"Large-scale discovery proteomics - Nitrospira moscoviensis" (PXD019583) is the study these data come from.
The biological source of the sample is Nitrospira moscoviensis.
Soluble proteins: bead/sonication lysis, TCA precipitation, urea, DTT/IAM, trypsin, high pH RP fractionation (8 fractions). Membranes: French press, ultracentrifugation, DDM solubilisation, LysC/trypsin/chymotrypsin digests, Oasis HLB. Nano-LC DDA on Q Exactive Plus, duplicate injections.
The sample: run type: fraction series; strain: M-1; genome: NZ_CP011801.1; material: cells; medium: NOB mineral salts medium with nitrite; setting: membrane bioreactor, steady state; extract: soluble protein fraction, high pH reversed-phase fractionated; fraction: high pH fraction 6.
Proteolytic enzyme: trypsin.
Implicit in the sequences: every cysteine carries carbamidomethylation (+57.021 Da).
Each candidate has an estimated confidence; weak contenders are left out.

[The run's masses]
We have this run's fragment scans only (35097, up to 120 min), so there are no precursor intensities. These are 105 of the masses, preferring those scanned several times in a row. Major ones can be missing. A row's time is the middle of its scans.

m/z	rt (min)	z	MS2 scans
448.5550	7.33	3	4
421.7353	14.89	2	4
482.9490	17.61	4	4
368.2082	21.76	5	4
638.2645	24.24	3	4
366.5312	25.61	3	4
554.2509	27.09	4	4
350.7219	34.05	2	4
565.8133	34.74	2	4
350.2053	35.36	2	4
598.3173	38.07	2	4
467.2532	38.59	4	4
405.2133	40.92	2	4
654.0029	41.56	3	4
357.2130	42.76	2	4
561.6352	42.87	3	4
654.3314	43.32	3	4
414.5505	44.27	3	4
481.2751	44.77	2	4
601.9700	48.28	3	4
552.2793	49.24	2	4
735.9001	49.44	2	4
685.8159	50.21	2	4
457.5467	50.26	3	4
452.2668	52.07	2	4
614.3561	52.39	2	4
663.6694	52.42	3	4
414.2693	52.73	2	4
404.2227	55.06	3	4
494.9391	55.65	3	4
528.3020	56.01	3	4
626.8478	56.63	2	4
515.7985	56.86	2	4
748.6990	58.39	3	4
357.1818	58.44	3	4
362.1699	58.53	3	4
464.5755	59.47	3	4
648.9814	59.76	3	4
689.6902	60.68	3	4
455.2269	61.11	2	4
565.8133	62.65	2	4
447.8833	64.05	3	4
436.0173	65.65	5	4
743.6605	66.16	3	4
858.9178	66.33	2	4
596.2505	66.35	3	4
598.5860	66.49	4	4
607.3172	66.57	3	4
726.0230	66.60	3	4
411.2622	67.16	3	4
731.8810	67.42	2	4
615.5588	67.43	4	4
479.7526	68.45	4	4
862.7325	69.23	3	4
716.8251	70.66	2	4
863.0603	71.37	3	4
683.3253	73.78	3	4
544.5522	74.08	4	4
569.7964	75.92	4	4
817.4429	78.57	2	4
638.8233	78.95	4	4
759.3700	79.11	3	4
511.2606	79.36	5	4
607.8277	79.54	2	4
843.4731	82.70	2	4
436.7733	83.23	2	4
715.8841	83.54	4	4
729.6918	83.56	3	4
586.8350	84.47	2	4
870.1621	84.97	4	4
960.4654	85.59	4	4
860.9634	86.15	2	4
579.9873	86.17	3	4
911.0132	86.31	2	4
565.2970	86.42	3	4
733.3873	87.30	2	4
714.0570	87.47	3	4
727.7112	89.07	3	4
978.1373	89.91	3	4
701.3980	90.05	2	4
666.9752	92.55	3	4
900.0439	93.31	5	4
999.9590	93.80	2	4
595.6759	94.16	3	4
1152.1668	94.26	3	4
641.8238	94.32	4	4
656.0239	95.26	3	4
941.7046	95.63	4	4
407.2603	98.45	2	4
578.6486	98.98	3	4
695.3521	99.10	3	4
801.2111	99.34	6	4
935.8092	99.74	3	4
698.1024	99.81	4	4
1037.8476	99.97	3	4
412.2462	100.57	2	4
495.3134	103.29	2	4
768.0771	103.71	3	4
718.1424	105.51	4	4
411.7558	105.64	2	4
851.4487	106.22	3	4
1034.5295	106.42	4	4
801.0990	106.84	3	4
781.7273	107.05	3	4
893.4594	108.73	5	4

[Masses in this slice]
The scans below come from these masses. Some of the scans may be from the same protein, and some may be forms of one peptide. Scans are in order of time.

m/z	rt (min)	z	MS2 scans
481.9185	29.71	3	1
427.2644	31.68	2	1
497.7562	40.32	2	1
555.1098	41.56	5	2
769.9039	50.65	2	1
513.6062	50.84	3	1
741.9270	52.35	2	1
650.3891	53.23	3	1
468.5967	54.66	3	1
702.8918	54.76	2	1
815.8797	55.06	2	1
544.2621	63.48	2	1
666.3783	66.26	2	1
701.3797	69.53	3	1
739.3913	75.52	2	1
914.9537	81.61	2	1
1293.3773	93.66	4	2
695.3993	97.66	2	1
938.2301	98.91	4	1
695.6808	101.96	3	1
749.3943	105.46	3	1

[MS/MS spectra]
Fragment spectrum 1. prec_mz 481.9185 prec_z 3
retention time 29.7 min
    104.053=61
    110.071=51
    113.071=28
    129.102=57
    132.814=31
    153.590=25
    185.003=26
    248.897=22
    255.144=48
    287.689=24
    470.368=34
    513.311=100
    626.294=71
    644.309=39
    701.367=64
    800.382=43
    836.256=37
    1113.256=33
Call: RQSGGASVGMGALPR
Conf.: 0.60
Labelled peaks:
    104.053=61 immonium M
    110.071=51 none
    113.071=28 none
    129.102=57 none
    132.814=31 none
    153.590=25 none
    185.003=26 none
    248.897=22 none
    255.144=48 y2-17
    287.689=24 none
    470.368=34 none
    513.311=100 y5
    626.294=71 b7-18
    644.309=39 b7
    701.367=64 y7
    800.382=43 none
    836.256=37 none
    1113.256=33 none

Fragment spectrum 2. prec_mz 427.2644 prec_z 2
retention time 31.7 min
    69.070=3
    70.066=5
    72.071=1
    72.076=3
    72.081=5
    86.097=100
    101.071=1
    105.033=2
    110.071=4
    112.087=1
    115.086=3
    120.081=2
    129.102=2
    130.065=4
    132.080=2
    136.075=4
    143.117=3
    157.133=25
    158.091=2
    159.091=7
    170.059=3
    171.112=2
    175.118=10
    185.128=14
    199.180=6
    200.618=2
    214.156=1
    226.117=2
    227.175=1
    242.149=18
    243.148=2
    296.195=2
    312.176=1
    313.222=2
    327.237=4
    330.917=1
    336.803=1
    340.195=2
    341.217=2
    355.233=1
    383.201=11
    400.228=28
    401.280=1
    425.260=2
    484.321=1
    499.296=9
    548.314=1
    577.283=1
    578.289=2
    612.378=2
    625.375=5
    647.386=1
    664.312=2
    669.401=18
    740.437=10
Call: IAGLVPGAR
Conf.: 0.99
Labelled peaks:
    69.070=3 none
    70.066=5 immonium P
    72.071=1 none
    72.076=3 none
    72.081=5 immonium V
    86.097=100 immonium L/I
    101.071=1 none
    105.033=2 none
    110.071=4 none
    112.087=1 immonium R-17
    115.086=3 none
    120.081=2 none
    129.102=2 none
    130.065=4 none
    132.080=2 none
    136.075=4 none
    143.117=3 int(GL-28)
    157.133=25 a2
    158.091=2 y1-17
    159.091=7 none
    170.059=3 none
    171.112=2 int(GL)
    175.118=10 y1
    185.128=14 b2
    199.180=6 none
    200.618=2 y4(2+)
    214.156=1 a3
    226.117=2 int(PGA)
    227.175=1 none
    242.149=18 b3
    243.148=2 none
    296.195=2 none
    312.176=1 none
    313.222=2 none
    327.237=4 a4
    330.917=1 none
    336.803=1 none
    340.195=2 none
    341.217=2 int(AGLV)
    355.233=1 b4
    383.201=11 y4-17
    400.228=28 y4
    401.280=1 none
    425.260=2 none
    484.321=1 none
    499.296=9 y5
    548.314=1 none
    577.283=1 none
    578.289=2 none
    612.378=2 y6
    625.375=5 none
    647.386=1 none
    664.312=2 none
    669.401=18 y7
    740.437=10 y8

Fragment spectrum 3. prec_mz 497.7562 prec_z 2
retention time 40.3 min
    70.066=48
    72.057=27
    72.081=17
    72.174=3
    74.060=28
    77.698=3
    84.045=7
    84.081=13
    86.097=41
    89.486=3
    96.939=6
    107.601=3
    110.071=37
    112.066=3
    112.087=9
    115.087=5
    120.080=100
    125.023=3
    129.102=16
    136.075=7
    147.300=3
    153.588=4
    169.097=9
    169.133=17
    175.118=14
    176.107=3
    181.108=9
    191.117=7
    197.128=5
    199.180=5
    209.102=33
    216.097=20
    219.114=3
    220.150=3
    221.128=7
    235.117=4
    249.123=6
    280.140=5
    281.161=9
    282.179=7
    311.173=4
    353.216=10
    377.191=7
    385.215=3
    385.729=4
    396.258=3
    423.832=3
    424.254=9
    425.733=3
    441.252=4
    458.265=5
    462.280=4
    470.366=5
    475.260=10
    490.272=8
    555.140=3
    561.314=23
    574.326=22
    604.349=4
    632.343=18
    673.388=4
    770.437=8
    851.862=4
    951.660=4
Call: TNFAALW[+15.9949]R
Conf.: 0.75
Labelled peaks:
    70.066=48 none
    72.057=27 none
    72.081=17 none
    72.174=3 none
    74.060=28 a1
    77.698=3 none
    84.045=7 none
    84.081=13 none
    86.097=41 immonium L/I
    89.486=3 none
    96.939=6 none
    107.601=3 none
    110.071=37 none
    112.066=3 none
    112.087=9 immonium R-17
    115.087=5 none
    120.080=100 immonium F
    125.023=3 none
    129.102=16 none
    136.075=7 none
    147.300=3 none
    153.588=4 none
    169.097=9 none
    169.133=17 none
    175.118=14 y1
    176.107=3 none
    181.108=9 none
    191.117=7 none
    197.128=5 none
    199.180=5 none
    209.102=33 none
    216.097=20 b2
    219.114=3 none
    220.150=3 none
    221.128=7 none
    235.117=4 none
    249.123=6 none
    280.140=5 none
    281.161=9 y4(2+)
    282.179=7 none
    311.173=4 none
    353.216=10 none
    377.191=7 y2
    385.215=3 none
    385.729=4 none
    396.258=3 none
    423.832=3 none
    424.254=9 none
    425.733=3 none
    441.252=4 none
    458.265=5 none
    462.280=4 none
    470.366=5 none
    475.260=10 none
    490.272=8 y3
    555.140=3 none
    561.314=23 y4
    574.326=22 none
    604.349=4 none
    632.343=18 y5
    673.388=4 none
    770.437=8 none
    851.862=4 none
    951.660=4 none

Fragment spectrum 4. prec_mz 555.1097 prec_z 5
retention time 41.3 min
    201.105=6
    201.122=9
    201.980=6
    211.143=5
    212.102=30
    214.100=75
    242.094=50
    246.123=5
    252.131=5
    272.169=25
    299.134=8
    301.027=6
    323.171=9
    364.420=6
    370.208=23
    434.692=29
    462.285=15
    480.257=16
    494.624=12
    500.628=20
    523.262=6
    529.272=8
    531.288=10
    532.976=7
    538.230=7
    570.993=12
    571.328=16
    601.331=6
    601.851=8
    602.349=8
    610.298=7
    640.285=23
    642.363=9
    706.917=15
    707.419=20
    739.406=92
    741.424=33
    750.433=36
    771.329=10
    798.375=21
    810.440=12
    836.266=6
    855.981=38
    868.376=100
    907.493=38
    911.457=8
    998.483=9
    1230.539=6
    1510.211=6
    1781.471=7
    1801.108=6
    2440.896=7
Call: unassigned

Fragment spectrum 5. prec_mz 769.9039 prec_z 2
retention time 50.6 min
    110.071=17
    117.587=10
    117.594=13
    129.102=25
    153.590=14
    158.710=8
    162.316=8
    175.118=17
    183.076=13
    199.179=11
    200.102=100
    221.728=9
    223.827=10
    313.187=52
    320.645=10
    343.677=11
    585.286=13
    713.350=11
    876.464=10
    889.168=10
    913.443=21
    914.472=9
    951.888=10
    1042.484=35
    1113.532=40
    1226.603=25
Call: AQLLAESIQLCHR
Conf.: 0.99
Labelled peaks:
    110.071=17 immonium H
    117.587=10 none
    117.594=13 none
    129.102=25 none
    153.590=14 none
    158.710=8 none
    162.316=8 none
    175.118=17 y1
    183.076=13 b2-17
    199.179=11 none
    200.102=100 b2
    221.728=9 none
    223.827=10 none
    313.187=52 b3
    320.645=10 none
    343.677=11 none
    585.286=13 y4
    713.350=11 y5
    876.464=10 none
    889.168=10 none
    913.443=21 none
    914.472=9 none
    951.888=10 none
    1042.484=35 none
    1113.532=40 y9
    1226.603=25 none

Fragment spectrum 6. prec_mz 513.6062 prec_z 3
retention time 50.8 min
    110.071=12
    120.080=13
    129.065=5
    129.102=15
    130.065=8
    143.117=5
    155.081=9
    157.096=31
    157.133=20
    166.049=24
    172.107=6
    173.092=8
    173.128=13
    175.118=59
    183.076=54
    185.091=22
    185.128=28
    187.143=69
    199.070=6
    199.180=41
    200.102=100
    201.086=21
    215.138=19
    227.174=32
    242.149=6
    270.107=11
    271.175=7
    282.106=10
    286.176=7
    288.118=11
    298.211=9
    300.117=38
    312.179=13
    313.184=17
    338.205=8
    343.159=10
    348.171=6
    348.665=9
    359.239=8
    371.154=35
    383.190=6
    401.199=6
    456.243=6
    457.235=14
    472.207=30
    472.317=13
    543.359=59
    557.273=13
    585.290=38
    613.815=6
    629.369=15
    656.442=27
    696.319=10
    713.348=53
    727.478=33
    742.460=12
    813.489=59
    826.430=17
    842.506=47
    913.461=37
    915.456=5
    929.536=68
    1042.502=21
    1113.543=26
Same neutral mass as scan 5, in a different charge state and at about the same time. The peaks in common include scan 5's b2, b3, y1, y4, y5 and y9.
Call: AQLLAESIQLCHR
Conf.: 0.99
Labelled peaks:
    110.071=12 immonium H
    120.080=13 none
    129.065=5 none
    129.102=15 none
    130.065=8 none
    143.117=5 none
    155.081=9 none
    157.096=31 none
    157.133=20 none
    166.049=24 none
    172.107=6 a2
    173.092=8 none
    173.128=13 none
    175.118=59 y1
    183.076=54 b2-17
    185.091=22 none
    185.128=28 none
    187.143=69 none
    199.070=6 none
    199.180=41 none
    200.102=100 b2
    201.086=21 none
    215.138=19 none
    227.174=32 none
    242.149=6 none
    270.107=11 int(AES-18)
    271.175=7 none
    282.106=10 none
    286.176=7 none
    288.118=11 int(AES)
    298.211=9 int(LLA)
    300.117=38 none
    312.179=13 y2
    313.184=17 b3
    338.205=8 none
    343.159=10 none
    348.171=6 none
    348.665=9 y5-17(2+)
    359.239=8 none
    371.154=35 none
    383.190=6 none
    401.199=6 int(LAES)
    456.243=6 none
    457.235=14 y7(2+)
    472.207=30 y3
    472.317=13 none
    543.359=59 none
    557.273=13 y9(2+)
    585.290=38 y4
    613.815=6 y10(2+)
    629.369=15 none
    656.442=27 none
    696.319=10 y5-17
    713.348=53 y5
    727.478=33 none
    742.460=12 none
    813.489=59 none
    826.430=17 y6
    842.506=47 none
    913.461=37 y7
    915.456=5 none
    929.536=68 none
    1042.502=21 y8
    1113.543=26 y9

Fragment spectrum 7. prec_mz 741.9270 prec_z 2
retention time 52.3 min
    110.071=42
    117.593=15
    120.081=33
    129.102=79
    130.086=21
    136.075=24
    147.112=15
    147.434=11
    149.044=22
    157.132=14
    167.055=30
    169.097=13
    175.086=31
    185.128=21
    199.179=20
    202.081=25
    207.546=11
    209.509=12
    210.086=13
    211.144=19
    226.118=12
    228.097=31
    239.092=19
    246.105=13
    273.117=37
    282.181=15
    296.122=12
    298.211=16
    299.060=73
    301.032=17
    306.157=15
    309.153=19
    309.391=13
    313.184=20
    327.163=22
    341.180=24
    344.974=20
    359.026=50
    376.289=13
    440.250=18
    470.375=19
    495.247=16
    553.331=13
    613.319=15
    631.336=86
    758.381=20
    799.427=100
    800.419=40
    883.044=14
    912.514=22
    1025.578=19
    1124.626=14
Call: ASSIVILPAPAGTSAK
Conf.: 0.90
Labelled peaks:
    110.071=42 none
    117.593=15 none
    120.081=33 none
    129.102=79 y1-18
    130.086=21 y1-17
    136.075=24 none
    147.112=15 y1
    147.434=11 none
    149.044=22 none
    157.132=14 none
    167.055=30 none
    169.097=13 none
    175.086=31 none
    185.128=21 none
    199.179=20 none
    202.081=25 none
    207.546=11 none
    209.509=12 none
    210.086=13 none
    211.144=19 none
    226.118=12 int(PAG)
    228.097=31 b3-18
    239.092=19 none
    246.105=13 b3
    273.117=37 none
    282.181=15 int(LPA)
    296.122=12 none
    298.211=16 none
    299.060=73 none
    301.032=17 none
    306.157=15 none
    309.153=19 none
    309.391=13 none
    313.184=20 none
    327.163=22 int(PAGT)
    341.180=24 b4-18
    344.974=20 none
    359.026=50 none
    376.289=13 none
    440.250=18 b5-18
    470.375=19 none
    495.247=16 none
    553.331=13 b6-18
    613.319=15 y7-18
    631.336=86 y7
    758.381=20 none
    799.427=100 y9
    800.419=40 none
    883.044=14 none
    912.514=22 y10
    1025.578=19 y11
    1124.626=14 none

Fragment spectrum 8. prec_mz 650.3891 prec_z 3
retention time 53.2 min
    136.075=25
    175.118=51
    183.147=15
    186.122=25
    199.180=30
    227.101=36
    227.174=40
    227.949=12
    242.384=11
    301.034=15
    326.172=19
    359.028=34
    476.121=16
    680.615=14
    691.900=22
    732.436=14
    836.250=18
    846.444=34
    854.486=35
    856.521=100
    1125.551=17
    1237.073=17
Call: no reliable match

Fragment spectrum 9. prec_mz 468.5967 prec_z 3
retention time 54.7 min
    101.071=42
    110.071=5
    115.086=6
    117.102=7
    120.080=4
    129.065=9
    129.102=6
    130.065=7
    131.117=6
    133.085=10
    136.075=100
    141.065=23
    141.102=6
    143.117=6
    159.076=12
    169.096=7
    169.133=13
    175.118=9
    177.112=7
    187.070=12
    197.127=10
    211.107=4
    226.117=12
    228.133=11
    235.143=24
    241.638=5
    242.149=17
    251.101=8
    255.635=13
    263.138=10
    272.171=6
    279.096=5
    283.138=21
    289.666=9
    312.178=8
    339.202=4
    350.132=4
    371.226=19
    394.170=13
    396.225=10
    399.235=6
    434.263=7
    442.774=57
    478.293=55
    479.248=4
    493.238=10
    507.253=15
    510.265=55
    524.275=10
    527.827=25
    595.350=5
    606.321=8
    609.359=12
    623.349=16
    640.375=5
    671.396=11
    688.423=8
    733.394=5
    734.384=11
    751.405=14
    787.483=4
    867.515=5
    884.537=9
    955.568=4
Call: ADYVAPVFLRPR
Conf.: 0.99
Labelled peaks:
    101.071=42 none
    110.071=5 none
    115.086=6 none
    117.102=7 none
    120.080=4 immonium F
    129.065=9 none
    129.102=6 none
    130.065=7 none
    131.117=6 none
    133.085=10 none
    136.075=100 immonium Y
    141.065=23 none
    141.102=6 int(AP-28)
    143.117=6 none
    159.076=12 a2
    169.096=7 int(AP)
    169.133=13 int(PV-28)
    175.118=9 y1
    177.112=7 none
    187.070=12 b2
    197.127=10 int(PV)
    211.107=4 none
    226.117=12 none
    228.133=11 none
    235.143=24 int(YV-28)
    241.638=5 none
    242.149=17 none
    251.101=8 int(DY-28)
    255.635=13 none
    263.138=10 int(YV)
    272.171=6 y2
    279.096=5 int(DY)
    283.138=21 none
    289.666=9 none
    312.178=8 none
    339.202=4 none
    350.132=4 b3
    371.226=19 none
    394.170=13 none
    396.225=10 none
    399.235=6 none
    434.263=7 y7-17(2+)
    442.774=57 y7(2+)
    478.293=55 y8(2+)
    479.248=4 none
    493.238=10 none
    507.253=15 none
    510.265=55 none
    524.275=10 none
    527.827=25 y9(2+)
    595.350=5 none
    606.321=8 none
    609.359=12 y10(2+)
    623.349=16 none
    640.375=5 none
    671.396=11 y5-17
    688.423=8 y5
    733.394=5 none
    734.384=11 none
    751.405=14 none
    787.483=4 y6
    867.515=5 y7-17
    884.537=9 y7
    955.568=4 none

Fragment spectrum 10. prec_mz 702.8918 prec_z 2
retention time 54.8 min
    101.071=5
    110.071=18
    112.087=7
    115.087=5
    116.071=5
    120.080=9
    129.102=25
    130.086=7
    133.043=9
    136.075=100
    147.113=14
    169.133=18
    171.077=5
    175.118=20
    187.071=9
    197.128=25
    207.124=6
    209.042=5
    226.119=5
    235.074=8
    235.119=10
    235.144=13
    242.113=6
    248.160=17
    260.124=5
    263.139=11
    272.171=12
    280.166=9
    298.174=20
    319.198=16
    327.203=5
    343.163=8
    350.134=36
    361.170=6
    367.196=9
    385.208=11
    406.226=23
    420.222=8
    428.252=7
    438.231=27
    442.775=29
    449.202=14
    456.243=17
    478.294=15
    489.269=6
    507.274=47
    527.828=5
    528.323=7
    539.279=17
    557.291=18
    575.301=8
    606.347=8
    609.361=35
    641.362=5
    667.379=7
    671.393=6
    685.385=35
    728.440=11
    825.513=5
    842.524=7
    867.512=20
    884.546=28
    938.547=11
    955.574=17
Call: ADYVAPVFLRPR at M+1
Conf.: 0.99
Labelled peaks:
    101.071=5 none
    110.071=18 none
    112.087=7 immonium R-17
    115.087=5 none
    116.071=5 none
    120.080=9 immonium F
    129.102=25 none
    130.086=7 none
    133.043=9 none
    136.075=100 immonium Y
    147.113=14 none
    169.133=18 none
    171.077=5 none
    175.118=20 y1
    187.071=9 b2
    197.128=25 none
    207.124=6 none
    209.042=5 none
    226.119=5 none
    235.074=8 none
    235.119=10 none
    235.144=13 none
    242.113=6 none
    248.160=17 none
    260.124=5 none
    263.139=11 none
    272.171=12 y2
    280.166=9 none
    298.174=20 none
    319.198=16 none
    327.203=5 none
    343.163=8 none
    350.134=36 b3
    361.170=6 none
    367.196=9 none
    385.208=11 none
    406.226=23 none
    420.222=8 none
    428.252=7 none
    438.231=27 none
    442.775=29 y7(2+)
    449.202=14 b4
    456.243=17 none
    478.294=15 y8(2+)
    489.269=6 none
    507.274=47 none
    527.828=5 y9(2+)
    528.323=7 none
    539.279=17 none
    557.291=18 none
    575.301=8 none
    606.347=8 none
    609.361=35 y10(2+)
    641.362=5 none
    667.379=7 none
    671.393=6 y5-17
    685.385=35 none
    728.440=11 none
    825.513=5 none
    842.524=7 none
    867.512=20 y7-17
    884.546=28 y7
    938.547=11 y8-17
    955.574=17 y8

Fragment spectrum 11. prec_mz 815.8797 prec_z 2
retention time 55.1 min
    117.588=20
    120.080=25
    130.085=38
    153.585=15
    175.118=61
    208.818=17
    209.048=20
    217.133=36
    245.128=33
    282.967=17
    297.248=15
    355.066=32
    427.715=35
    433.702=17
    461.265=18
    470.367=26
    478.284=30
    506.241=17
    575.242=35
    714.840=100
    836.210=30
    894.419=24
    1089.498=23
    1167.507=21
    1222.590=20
Call: unidentified

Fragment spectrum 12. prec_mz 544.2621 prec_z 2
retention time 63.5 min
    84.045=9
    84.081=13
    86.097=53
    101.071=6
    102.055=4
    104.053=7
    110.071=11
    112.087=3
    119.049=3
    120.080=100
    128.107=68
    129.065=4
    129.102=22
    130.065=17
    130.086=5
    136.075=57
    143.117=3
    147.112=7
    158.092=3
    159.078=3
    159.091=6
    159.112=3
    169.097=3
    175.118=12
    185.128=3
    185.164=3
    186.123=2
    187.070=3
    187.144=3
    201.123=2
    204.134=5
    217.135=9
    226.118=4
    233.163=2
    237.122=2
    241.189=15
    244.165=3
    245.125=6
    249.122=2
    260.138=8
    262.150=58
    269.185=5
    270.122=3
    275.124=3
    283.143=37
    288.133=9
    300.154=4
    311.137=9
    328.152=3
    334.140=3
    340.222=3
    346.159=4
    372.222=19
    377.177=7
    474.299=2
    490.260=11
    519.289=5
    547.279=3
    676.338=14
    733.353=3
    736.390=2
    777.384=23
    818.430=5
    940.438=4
Call: FYTWLDSR
Conf.: 0.99
Labelled peaks:
    84.045=9 none
    84.081=13 none
    86.097=53 immonium L/I
    101.071=6 none
    102.055=4 none
    104.053=7 none
    110.071=11 none
    112.087=3 immonium R-17
    119.049=3 none
    120.080=100 immonium F
    128.107=68 none
    129.065=4 none
    129.102=22 none
    130.065=17 none
    130.086=5 none
    136.075=57 immonium Y
    143.117=3 none
    147.112=7 none
    158.092=3 y1-17
    159.078=3 none
    159.091=6 immonium W
    159.112=3 none
    169.097=3 none
    175.118=12 y1
    185.128=3 none
    185.164=3 none
    186.123=2 none
    187.070=3 none
    187.144=3 none
    201.123=2 none
    204.134=5 none
    217.135=9 none
    226.118=4 none
    233.163=2 none
    237.122=2 y4-17(2+)
    241.189=15 none
    244.165=3 none
    245.125=6 y2-17
    249.122=2 none
    260.138=8 int(TW-28)
    262.150=58 y2
    269.185=5 none
    270.122=3 int(TW-18)
    275.124=3 none
    283.143=37 a2
    288.133=9 int(TW)
    300.154=4 none
    311.137=9 b2
    328.152=3 none
    334.140=3 none
    340.222=3 none
    346.159=4 none
    372.222=19 none
    377.177=7 y3
    474.299=2 none
    490.260=11 y4
    519.289=5 none
    547.279=3 none
    676.338=14 y5
    733.353=3 none
    736.390=2 none
    777.384=23 y6
    818.430=5 none
    940.438=4 none

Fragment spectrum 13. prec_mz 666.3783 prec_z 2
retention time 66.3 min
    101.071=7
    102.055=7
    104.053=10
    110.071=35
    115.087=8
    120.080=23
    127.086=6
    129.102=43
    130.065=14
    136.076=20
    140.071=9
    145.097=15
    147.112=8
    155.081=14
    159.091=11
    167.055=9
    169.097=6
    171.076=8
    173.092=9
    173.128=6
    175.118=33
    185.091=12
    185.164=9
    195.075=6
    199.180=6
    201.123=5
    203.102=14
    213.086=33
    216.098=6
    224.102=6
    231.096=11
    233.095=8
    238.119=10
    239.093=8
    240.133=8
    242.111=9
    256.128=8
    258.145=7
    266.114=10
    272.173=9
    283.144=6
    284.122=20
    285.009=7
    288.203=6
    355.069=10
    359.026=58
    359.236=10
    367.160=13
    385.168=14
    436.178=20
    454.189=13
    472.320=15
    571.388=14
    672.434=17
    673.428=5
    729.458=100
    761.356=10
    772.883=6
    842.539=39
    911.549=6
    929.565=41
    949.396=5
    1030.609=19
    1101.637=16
Call: ETATSIGTVLALR
Conf.: 0.99
Labelled peaks:
    101.071=7 none
    102.055=7 a1
    104.053=10 none
    110.071=35 none
    115.087=8 none
    120.080=23 none
    127.086=6 none
    129.102=43 none
    130.065=14 none
    136.076=20 none
    140.071=9 none
    145.097=15 int(TA-28)
    147.112=8 none
    155.081=14 int(TA-18)
    159.091=11 none
    167.055=9 none
    169.097=6 none
    171.076=8 none
    173.092=9 int(TA)
    173.128=6 int(SI-28)
    175.118=33 y1
    185.091=12 none
    185.164=9 none
    195.075=6 none
    199.180=6 none
    201.123=5 int(SI)
    203.102=14 a2
    213.086=33 b2-18
    216.098=6 none
    224.102=6 none
    231.096=11 b2
    233.095=8 none
    238.119=10 none
    239.093=8 none
    240.133=8 int(SIG-18)
    242.111=9 none
    256.128=8 none
    258.145=7 int(SIG)
    266.114=10 none
    272.173=9 none
    283.144=6 none
    284.122=20 b3-18
    285.009=7 none
    288.203=6 y2
    355.069=10 none
    359.026=58 none
    359.236=10 y3
    367.160=13 none
    385.168=14 b4-18
    436.178=20 none
    454.189=13 none
    472.320=15 y4
    571.388=14 y5
    672.434=17 y6
    673.428=5 none
    729.458=100 y7
    761.356=10 b8
    772.883=6 none
    842.539=39 y8
    911.549=6 y9-18
    929.565=41 y9
    949.396=5 none
    1030.609=19 y10
    1101.637=16 y11

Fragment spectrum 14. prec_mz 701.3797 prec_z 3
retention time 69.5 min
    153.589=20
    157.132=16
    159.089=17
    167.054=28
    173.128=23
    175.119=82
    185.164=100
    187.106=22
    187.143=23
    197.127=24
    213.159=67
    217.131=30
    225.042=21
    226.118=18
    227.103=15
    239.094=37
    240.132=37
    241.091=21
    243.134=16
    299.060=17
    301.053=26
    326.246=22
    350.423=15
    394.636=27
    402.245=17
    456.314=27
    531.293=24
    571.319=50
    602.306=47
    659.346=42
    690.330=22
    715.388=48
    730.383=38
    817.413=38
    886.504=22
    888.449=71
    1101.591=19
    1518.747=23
Call: LVLEKPFGTDLASAQELNR at M+1
Conf.: 0.99
Labelled peaks:
    153.589=20 none
    157.132=16 none
    159.089=17 none
    167.054=28 none
    173.128=23 none
    175.119=82 y1
    185.164=100 a2
    187.106=22 none
    187.143=23 none
    197.127=24 none
    213.159=67 b2
    217.131=30 none
    225.042=21 none
    226.118=18 none
    227.103=15 none
    239.094=37 none
    240.132=37 none
    241.091=21 none
    243.134=16 int(LE)
    299.060=17 none
    301.053=26 none
    326.246=22 b3
    350.423=15 none
    394.636=27 none
    402.245=17 y3
    456.314=27 none
    531.293=24 y4
    571.319=50 none
    602.306=47 none
    659.346=42 y5
    690.330=22 none
    715.388=48 none
    730.383=38 y6
    817.413=38 y7
    886.504=22 none
    888.449=71 y8
    1101.591=19 none
    1518.747=23 y14

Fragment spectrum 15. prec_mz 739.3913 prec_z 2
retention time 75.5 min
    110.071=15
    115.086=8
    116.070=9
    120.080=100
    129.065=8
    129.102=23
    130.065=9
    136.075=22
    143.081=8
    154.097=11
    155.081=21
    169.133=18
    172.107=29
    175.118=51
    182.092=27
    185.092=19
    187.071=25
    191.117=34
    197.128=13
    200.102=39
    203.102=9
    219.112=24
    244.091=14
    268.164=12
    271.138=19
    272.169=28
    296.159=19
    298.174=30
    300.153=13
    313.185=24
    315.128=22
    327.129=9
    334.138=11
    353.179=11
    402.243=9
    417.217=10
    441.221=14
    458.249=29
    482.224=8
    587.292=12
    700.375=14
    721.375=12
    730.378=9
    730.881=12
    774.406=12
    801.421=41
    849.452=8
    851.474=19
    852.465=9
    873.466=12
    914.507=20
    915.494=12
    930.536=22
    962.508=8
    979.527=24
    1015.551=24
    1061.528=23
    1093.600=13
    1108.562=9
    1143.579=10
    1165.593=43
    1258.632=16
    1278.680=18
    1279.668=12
Call: QAIGEQIPTAFFR
Conf.: 0.99
Labelled peaks:
    110.071=15 none
    115.086=8 none
    116.070=9 none
    120.080=100 immonium F
    129.065=8 none
    129.102=23 none
    130.065=9 none
    136.075=22 none
    143.081=8 none
    154.097=11 none
    155.081=21 none
    169.133=18 none
    172.107=29 a2
    175.118=51 y1
    182.092=27 b2-18
    185.092=19 none
    187.071=25 none
    191.117=34 none
    197.128=13 none
    200.102=39 b2
    203.102=9 none
    219.112=24 none
    244.091=14 none
    268.164=12 none
    271.138=19 none
    272.169=28 none
    296.159=19 b3-17
    298.174=30 none
    300.153=13 int(IGE)
    313.185=24 b3
    315.128=22 int(GEQ)
    327.129=9 none
    334.138=11 none
    353.179=11 b4-17
    402.243=9 none
    417.217=10 none
    441.221=14 none
    458.249=29 none
    482.224=8 b5-17
    587.292=12 none
    700.375=14 none
    721.375=12 none
    730.378=9 p-18(2+)
    730.881=12 p-17(2+)
    774.406=12 none
    801.421=41 none
    849.452=8 none
    851.474=19 y7
    852.465=9 none
    873.466=12 none
    914.507=20 none
    915.494=12 none
    930.536=22 none
    962.508=8 y8-17
    979.527=24 y8
    1015.551=24 none
    1061.528=23 none
    1093.600=13 none
    1108.562=9 y9
    1143.579=10 none
    1165.593=43 y10
    1258.632=16 none
    1278.680=18 y11
    1279.668=12 none
Probably co-isolated: FADGATITIEPWR [z=2] - b2 219.112, b3 334.138, y3 458.249, y4 587.292, y5 700.375, y6 801.421, y7 914.507, y8 1015.551, y11 1258.632

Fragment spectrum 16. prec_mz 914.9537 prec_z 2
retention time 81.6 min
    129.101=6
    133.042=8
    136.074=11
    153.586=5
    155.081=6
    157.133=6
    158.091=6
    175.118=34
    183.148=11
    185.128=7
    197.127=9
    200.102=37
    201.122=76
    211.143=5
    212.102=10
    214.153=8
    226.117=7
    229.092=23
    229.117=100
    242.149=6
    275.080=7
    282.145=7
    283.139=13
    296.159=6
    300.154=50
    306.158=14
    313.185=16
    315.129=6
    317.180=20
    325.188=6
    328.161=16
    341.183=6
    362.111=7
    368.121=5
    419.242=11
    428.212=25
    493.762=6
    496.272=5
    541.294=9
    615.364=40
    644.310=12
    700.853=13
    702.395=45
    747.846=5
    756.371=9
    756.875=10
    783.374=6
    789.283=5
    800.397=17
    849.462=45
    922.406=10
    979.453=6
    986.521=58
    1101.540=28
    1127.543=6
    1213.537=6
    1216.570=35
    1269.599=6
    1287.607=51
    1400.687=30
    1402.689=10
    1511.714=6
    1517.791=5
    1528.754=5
Call: not identified

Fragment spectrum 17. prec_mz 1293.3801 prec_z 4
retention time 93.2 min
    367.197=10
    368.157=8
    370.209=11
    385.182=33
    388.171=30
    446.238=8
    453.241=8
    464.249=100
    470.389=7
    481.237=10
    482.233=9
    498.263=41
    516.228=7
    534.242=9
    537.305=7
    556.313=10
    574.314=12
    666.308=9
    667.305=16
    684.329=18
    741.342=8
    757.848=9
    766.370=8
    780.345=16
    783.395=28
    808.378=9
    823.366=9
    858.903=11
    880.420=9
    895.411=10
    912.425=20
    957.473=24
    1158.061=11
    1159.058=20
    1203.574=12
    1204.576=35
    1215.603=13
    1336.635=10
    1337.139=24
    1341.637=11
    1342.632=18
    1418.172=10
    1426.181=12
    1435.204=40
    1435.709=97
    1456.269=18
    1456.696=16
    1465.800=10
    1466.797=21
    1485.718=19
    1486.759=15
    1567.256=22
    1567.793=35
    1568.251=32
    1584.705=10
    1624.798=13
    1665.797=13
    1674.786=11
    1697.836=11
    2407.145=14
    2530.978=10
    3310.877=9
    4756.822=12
Call: not identified

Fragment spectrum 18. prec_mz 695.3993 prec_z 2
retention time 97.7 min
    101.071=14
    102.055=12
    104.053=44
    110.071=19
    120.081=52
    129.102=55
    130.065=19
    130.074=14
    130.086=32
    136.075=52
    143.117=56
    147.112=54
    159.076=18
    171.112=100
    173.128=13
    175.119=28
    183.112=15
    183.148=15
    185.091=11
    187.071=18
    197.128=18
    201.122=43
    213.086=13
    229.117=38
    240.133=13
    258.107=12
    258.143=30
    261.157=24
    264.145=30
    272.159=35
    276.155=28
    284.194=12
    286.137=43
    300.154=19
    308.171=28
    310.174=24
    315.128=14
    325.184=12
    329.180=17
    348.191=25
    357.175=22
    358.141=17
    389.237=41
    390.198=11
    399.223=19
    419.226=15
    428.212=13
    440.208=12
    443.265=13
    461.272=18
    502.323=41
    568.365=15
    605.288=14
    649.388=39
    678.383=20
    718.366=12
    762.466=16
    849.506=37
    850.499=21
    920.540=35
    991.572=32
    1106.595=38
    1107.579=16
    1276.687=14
Call: IGLDAASLFLLEK
Conf.: 0.99
Labelled peaks:
    101.071=14 none
    102.055=12 immonium E
    104.053=44 none
    110.071=19 none
    120.081=52 immonium F
    129.102=55 y1-18
    130.065=19 none
    130.074=14 none
    130.086=32 y1-17
    136.075=52 none
    143.117=56 a2
    147.112=54 y1
    159.076=18 int(AS)
    171.112=100 b2
    173.128=13 int(SL-28)
    175.119=28 none
    183.112=15 int(SL-18)
    183.148=15 none
    185.091=11 none
    187.071=18 int(DA)
    197.128=18 none
    201.122=43 int(SL)
    213.086=13 none
    229.117=38 int(LD)
    240.133=13 none
    258.107=12 int(DAA)
    258.143=30 y2-18
    261.157=24 int(LF)
    264.145=30 none
    272.159=35 int(ASL)
    276.155=28 y2
    284.194=12 b3
    286.137=43 int(GLD)
    300.154=19 int(LDA)
    308.171=28 none
    310.174=24 none
    315.128=14 none
    325.184=12 none
    329.180=17 none
    348.191=25 int(SLF)
    357.175=22 int(GLDA)
    358.141=17 none
    389.237=41 y3
    390.198=11 none
    399.223=19 b4
    419.226=15 int(ASLF)
    428.212=13 none
    440.208=12 none
    443.265=13 none
    461.272=18 int(SLFL)
    502.323=41 y4
    568.365=15 none
    605.288=14 none
    649.388=39 y5
    678.383=20 none
    718.366=12 none
    762.466=16 y6
    849.506=37 y7
    850.499=21 none
    920.540=35 y8
    991.572=32 y9
    1106.595=38 y10
    1107.579=16 none
    1276.687=14 y12

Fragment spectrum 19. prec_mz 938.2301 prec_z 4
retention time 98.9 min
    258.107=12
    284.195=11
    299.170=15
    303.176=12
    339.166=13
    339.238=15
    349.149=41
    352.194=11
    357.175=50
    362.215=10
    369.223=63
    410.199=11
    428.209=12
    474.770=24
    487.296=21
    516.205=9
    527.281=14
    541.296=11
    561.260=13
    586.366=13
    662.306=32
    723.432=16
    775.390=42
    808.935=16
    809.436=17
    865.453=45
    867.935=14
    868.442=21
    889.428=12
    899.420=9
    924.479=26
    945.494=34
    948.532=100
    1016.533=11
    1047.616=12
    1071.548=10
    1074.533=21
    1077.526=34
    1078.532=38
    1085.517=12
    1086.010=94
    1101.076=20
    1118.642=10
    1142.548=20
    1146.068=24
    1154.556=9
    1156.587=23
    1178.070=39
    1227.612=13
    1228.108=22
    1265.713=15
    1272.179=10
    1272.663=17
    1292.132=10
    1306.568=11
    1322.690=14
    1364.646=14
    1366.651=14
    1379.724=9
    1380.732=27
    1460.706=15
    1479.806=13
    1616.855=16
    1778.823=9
Call: GQYLNEGTQLTTLQGIDEAVHVDFAVPQHVAAGLR at M+2
Conf.: 0.85
Labelled peaks:
    258.107=12 none
    284.195=11 none
    299.170=15 int(LQG)
    303.176=12 none
    339.166=13 int(LNE-18)
    339.238=15 none
    349.149=41 b3
    352.194=11 none
    357.175=50 int(LNE)
    362.215=10 y7(2+)
    369.223=63 none
    410.199=11 none
    428.209=12 none
    474.770=24 y9(2+)
    487.296=21 y5
    516.205=9 none
    527.281=14 none
    541.296=11 none
    561.260=13 none
    586.366=13 y6
    662.306=32 none
    723.432=16 y7
    775.390=42 none
    808.935=16 y15(2+)
    809.436=17 y15(2+) isotope
    865.453=45 none
    867.935=14 none
    868.442=21 none
    889.428=12 none
    899.420=9 none
    924.479=26 none
    945.494=34 none
    948.532=100 y9
    1016.533=11 none
    1047.616=12 y10
    1071.548=10 none
    1074.533=21 none
    1077.526=34 none
    1078.532=38 none
    1085.517=12 none
    1086.010=94 none
    1101.076=20 y21(2+)
    1118.642=10 y11
    1142.548=20 none
    1146.068=24 none
    1154.556=9 none
    1156.587=23 y22-17(2+)
    1178.070=39 none
    1227.612=13 none
    1228.108=22 none
    1265.713=15 y12
    1272.179=10 y24(2+)
    1272.663=17 none
    1292.132=10 none
    1306.568=11 none
    1322.690=14 y25(2+)
    1364.646=14 none
    1366.651=14 none
    1379.724=9 none
    1380.732=27 y13
    1460.706=15 none
    1479.806=13 y14
    1616.855=16 y15
    1778.823=9 none

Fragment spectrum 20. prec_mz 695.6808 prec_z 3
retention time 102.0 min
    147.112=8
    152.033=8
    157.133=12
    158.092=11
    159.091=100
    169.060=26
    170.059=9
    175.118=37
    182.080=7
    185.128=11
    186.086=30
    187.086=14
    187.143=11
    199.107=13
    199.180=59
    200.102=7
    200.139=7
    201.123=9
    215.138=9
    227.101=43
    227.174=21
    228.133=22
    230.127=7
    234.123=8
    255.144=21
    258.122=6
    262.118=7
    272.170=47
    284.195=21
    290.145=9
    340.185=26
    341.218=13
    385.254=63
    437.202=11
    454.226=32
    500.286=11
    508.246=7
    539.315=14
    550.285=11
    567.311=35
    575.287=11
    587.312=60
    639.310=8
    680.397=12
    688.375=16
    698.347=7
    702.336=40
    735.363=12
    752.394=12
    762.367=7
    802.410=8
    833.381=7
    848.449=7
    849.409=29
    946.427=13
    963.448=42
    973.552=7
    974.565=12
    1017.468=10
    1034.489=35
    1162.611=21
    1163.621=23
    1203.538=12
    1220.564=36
Call: ANPELNLIWANFDSDLPR
Conf.: 0.99
Labelled peaks:
    147.112=8 none
    152.033=8 none
    157.133=12 none
    158.092=11 a2
    159.091=100 immonium W
    169.060=26 b2-17
    170.059=9 none
    175.118=37 y1
    182.080=7 none
    185.128=11 none
    186.086=30 b2
    187.086=14 none
    187.143=11 none
    199.107=13 int(PE-28)
    199.180=59 int(LI-28)
    200.102=7 none
    200.139=7 int(LN-28)
    201.123=9 none
    215.138=9 none
    227.101=43 int(PE)
    227.174=21 int(LI)
    228.133=22 int(LN)
    230.127=7 int(WA-28)
    234.123=8 int(NF-28)
    255.144=21 a3
    258.122=6 int(WA)
    262.118=7 int(NF)
    272.170=47 y2
    284.195=21 none
    290.145=9 none
    340.185=26 int(PEL)
    341.218=13 int(LNL)
    385.254=63 y3
    437.202=11 none
    454.226=32 int(NPEL)
    500.286=11 none
    508.246=7 none
    539.315=14 none
    550.285=11 none
    567.311=35 int(PELNL)
    575.287=11 none
    587.312=60 y5
    639.310=8 b6
    680.397=12 int(PELNLI)
    688.375=16 none
    698.347=7 none
    702.336=40 y6
    735.363=12 b7-17
    752.394=12 b7
    762.367=7 none
    802.410=8 none
    833.381=7 none
    848.449=7 b8-17
    849.409=29 y7
    946.427=13 y8-17
    963.448=42 y8
    973.552=7 none
    974.565=12 none
    1017.468=10 y9-17
    1034.489=35 y9
    1162.611=21 none
    1163.621=23 none
    1203.538=12 y10-17
    1220.564=36 y10

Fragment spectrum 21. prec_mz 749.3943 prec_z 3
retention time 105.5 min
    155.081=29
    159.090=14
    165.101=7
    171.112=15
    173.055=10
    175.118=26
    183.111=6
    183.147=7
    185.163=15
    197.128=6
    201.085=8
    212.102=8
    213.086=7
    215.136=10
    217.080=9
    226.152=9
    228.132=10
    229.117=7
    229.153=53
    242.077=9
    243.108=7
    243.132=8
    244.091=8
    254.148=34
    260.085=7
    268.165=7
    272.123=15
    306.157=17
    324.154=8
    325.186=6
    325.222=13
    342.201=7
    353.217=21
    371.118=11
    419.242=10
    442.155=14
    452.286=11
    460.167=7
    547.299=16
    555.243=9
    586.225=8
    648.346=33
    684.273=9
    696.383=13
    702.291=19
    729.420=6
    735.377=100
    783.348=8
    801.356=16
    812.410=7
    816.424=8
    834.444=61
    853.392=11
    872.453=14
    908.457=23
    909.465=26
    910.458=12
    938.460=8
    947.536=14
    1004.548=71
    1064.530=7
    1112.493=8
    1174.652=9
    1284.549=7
Call: DGSEALEVLGTGIGLVSTQIMR
Conf.: 0.99
Labelled peaks:
    155.081=29 none
    159.090=14 none
    165.101=7 none
    171.112=15 int(LG)
    173.055=10 b2
    175.118=26 y1
    183.111=6 none
    183.147=7 none
    185.163=15 none
    197.128=6 none
    201.085=8 int(EA)
    212.102=8 none
    213.086=7 none
    215.136=10 int(LE-28)
    217.080=9 int(SE)
    226.152=9 none
    228.132=10 int(GIG)
    229.117=7 int(EV)
    229.153=53 none
    242.077=9 b3-18
    243.108=7 none
    243.132=8 int(LE)
    244.091=8 none
    254.148=34 none
    260.085=7 b3
    268.165=7 none
    272.123=15 none
    306.157=17 y2
    324.154=8 none
    325.186=6 none
    325.222=13 none
    342.201=7 int(LEV)
    353.217=21 none
    371.118=11 b4-18
    419.242=10 y3
    442.155=14 b5-18
    452.286=11 none
    460.167=7 b5
    547.299=16 y4
    555.243=9 b6-18
    586.225=8 none
    648.346=33 y5
    684.273=9 b7-18
    696.383=13 none
    702.291=19 b7
    729.420=6 none
    735.377=100 y6
    783.348=8 b8-18
    801.356=16 b8
    812.410=7 none
    816.424=8 y7-18
    834.444=61 y7
    853.392=11 none
    872.453=14 none
    908.457=23 none
    909.465=26 none
    910.458=12 none
    938.460=8 none
    947.536=14 y8
    1004.548=71 y9
    1064.530=7 none
    1112.493=8 none
    1174.652=9 y11
    1284.549=7 none

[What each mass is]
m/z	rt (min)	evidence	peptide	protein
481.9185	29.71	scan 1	RQSGGASVGMGALPR (uncertain)	Glycosyl transferase, family 2 (A0A0K2GHC9), if the peptide is right
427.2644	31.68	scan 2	IAGLVPGAR	YCII-related domain-containing protein (A0A0K2G7F5)
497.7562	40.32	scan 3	TNFAALW[+15.9949]R (uncertain)	Glycosyltransferase 2-like domain-containing protein (A0A0K2GG19), if the peptide is right
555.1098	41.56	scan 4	unassigned	-
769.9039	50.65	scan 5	AQLLAESIQLCHR	YCII-related domain-containing protein (A0A0K2G7F5)
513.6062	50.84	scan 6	AQLLAESIQLCHR	YCII-related domain-containing protein (A0A0K2G7F5)
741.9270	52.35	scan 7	ASSIVILPAPAGTSAK	Uncharacterized protein (A0A0K2GCT6)
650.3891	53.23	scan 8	unassigned	-
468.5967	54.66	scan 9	ADYVAPVFLRPR	Glycosyl transferase, family 2 (A0A0K2GHC9)
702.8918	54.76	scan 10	ADYVAPVFLRPR at M+1	Glycosyl transferase, family 2 (A0A0K2GHC9)
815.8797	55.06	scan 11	unassigned	-
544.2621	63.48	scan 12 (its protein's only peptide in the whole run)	FYTWLDSR	qcrB (rests on one peptide)
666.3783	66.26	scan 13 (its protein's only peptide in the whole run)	ETATSIGTVLALR	Putative RND efflux system, membrane fusion protein (A0A0K2G6B4) (rests on one peptide)
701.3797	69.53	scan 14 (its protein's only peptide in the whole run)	LVLEKPFGTDLASAQELNR at M+1	zwf4 (rests on one peptide)
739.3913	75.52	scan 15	QAIGEQIPTAFFR	Glycosyl transferase, family 2 (A0A0K2GHC9)
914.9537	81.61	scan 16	unassigned	-
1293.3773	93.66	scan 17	unassigned	-
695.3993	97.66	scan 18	IGLDAASLFLLEK	Glycosyltransferase 2-like domain-containing protein (A0A0K2GG19)
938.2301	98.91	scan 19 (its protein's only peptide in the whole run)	GQYLNEGTQLTTLQGIDEAVHVDFAVPQHVAAGLR at M+2	Putative RND efflux system, membrane fusion protein (A0A0K2G6B4) (rests on one peptide)
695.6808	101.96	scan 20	ANPELNLIWANFDSDLPR	Glycosyltransferase 2-like domain-containing protein (A0A0K2GG19)
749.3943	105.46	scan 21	DGSEALEVLGTGIGLVSTQIMR	Glycosyltransferase 2-like domain-containing protein (A0A0K2GG19)

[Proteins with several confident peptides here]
- Scans 2, 5 and 6: 2 peptides of YCII-related domain-containing protein (NITMOv2_0452, A0A0K2G7F5). These scans cover residues 23-35 and 95-103 of its 121 residues.
- Scans 9, 10 and 15: 2 peptides of Glycosyl transferase, family 2 (NITMOv2_3872, A0A0K2GHC9). These scans cover residues 74-86 and 156-167 of its 426 residues. Scan 1 may belong here too.
- Scans 13 and 19: 2 peptides of Putative RND efflux system, membrane fusion protein (NITMOv2_0021, A0A0K2G6B4). These scans cover residues 60-72 and 186-220 of its 375 residues.
- Scans 18, 20 and 21: 3 peptides of Glycosyltransferase 2-like domain-containing protein (NITMOv2_3499, A0A0K2GG19). These scans cover residues 74-86, 115-132 and 146-167 of its 338 residues. Scan 3 may belong here too.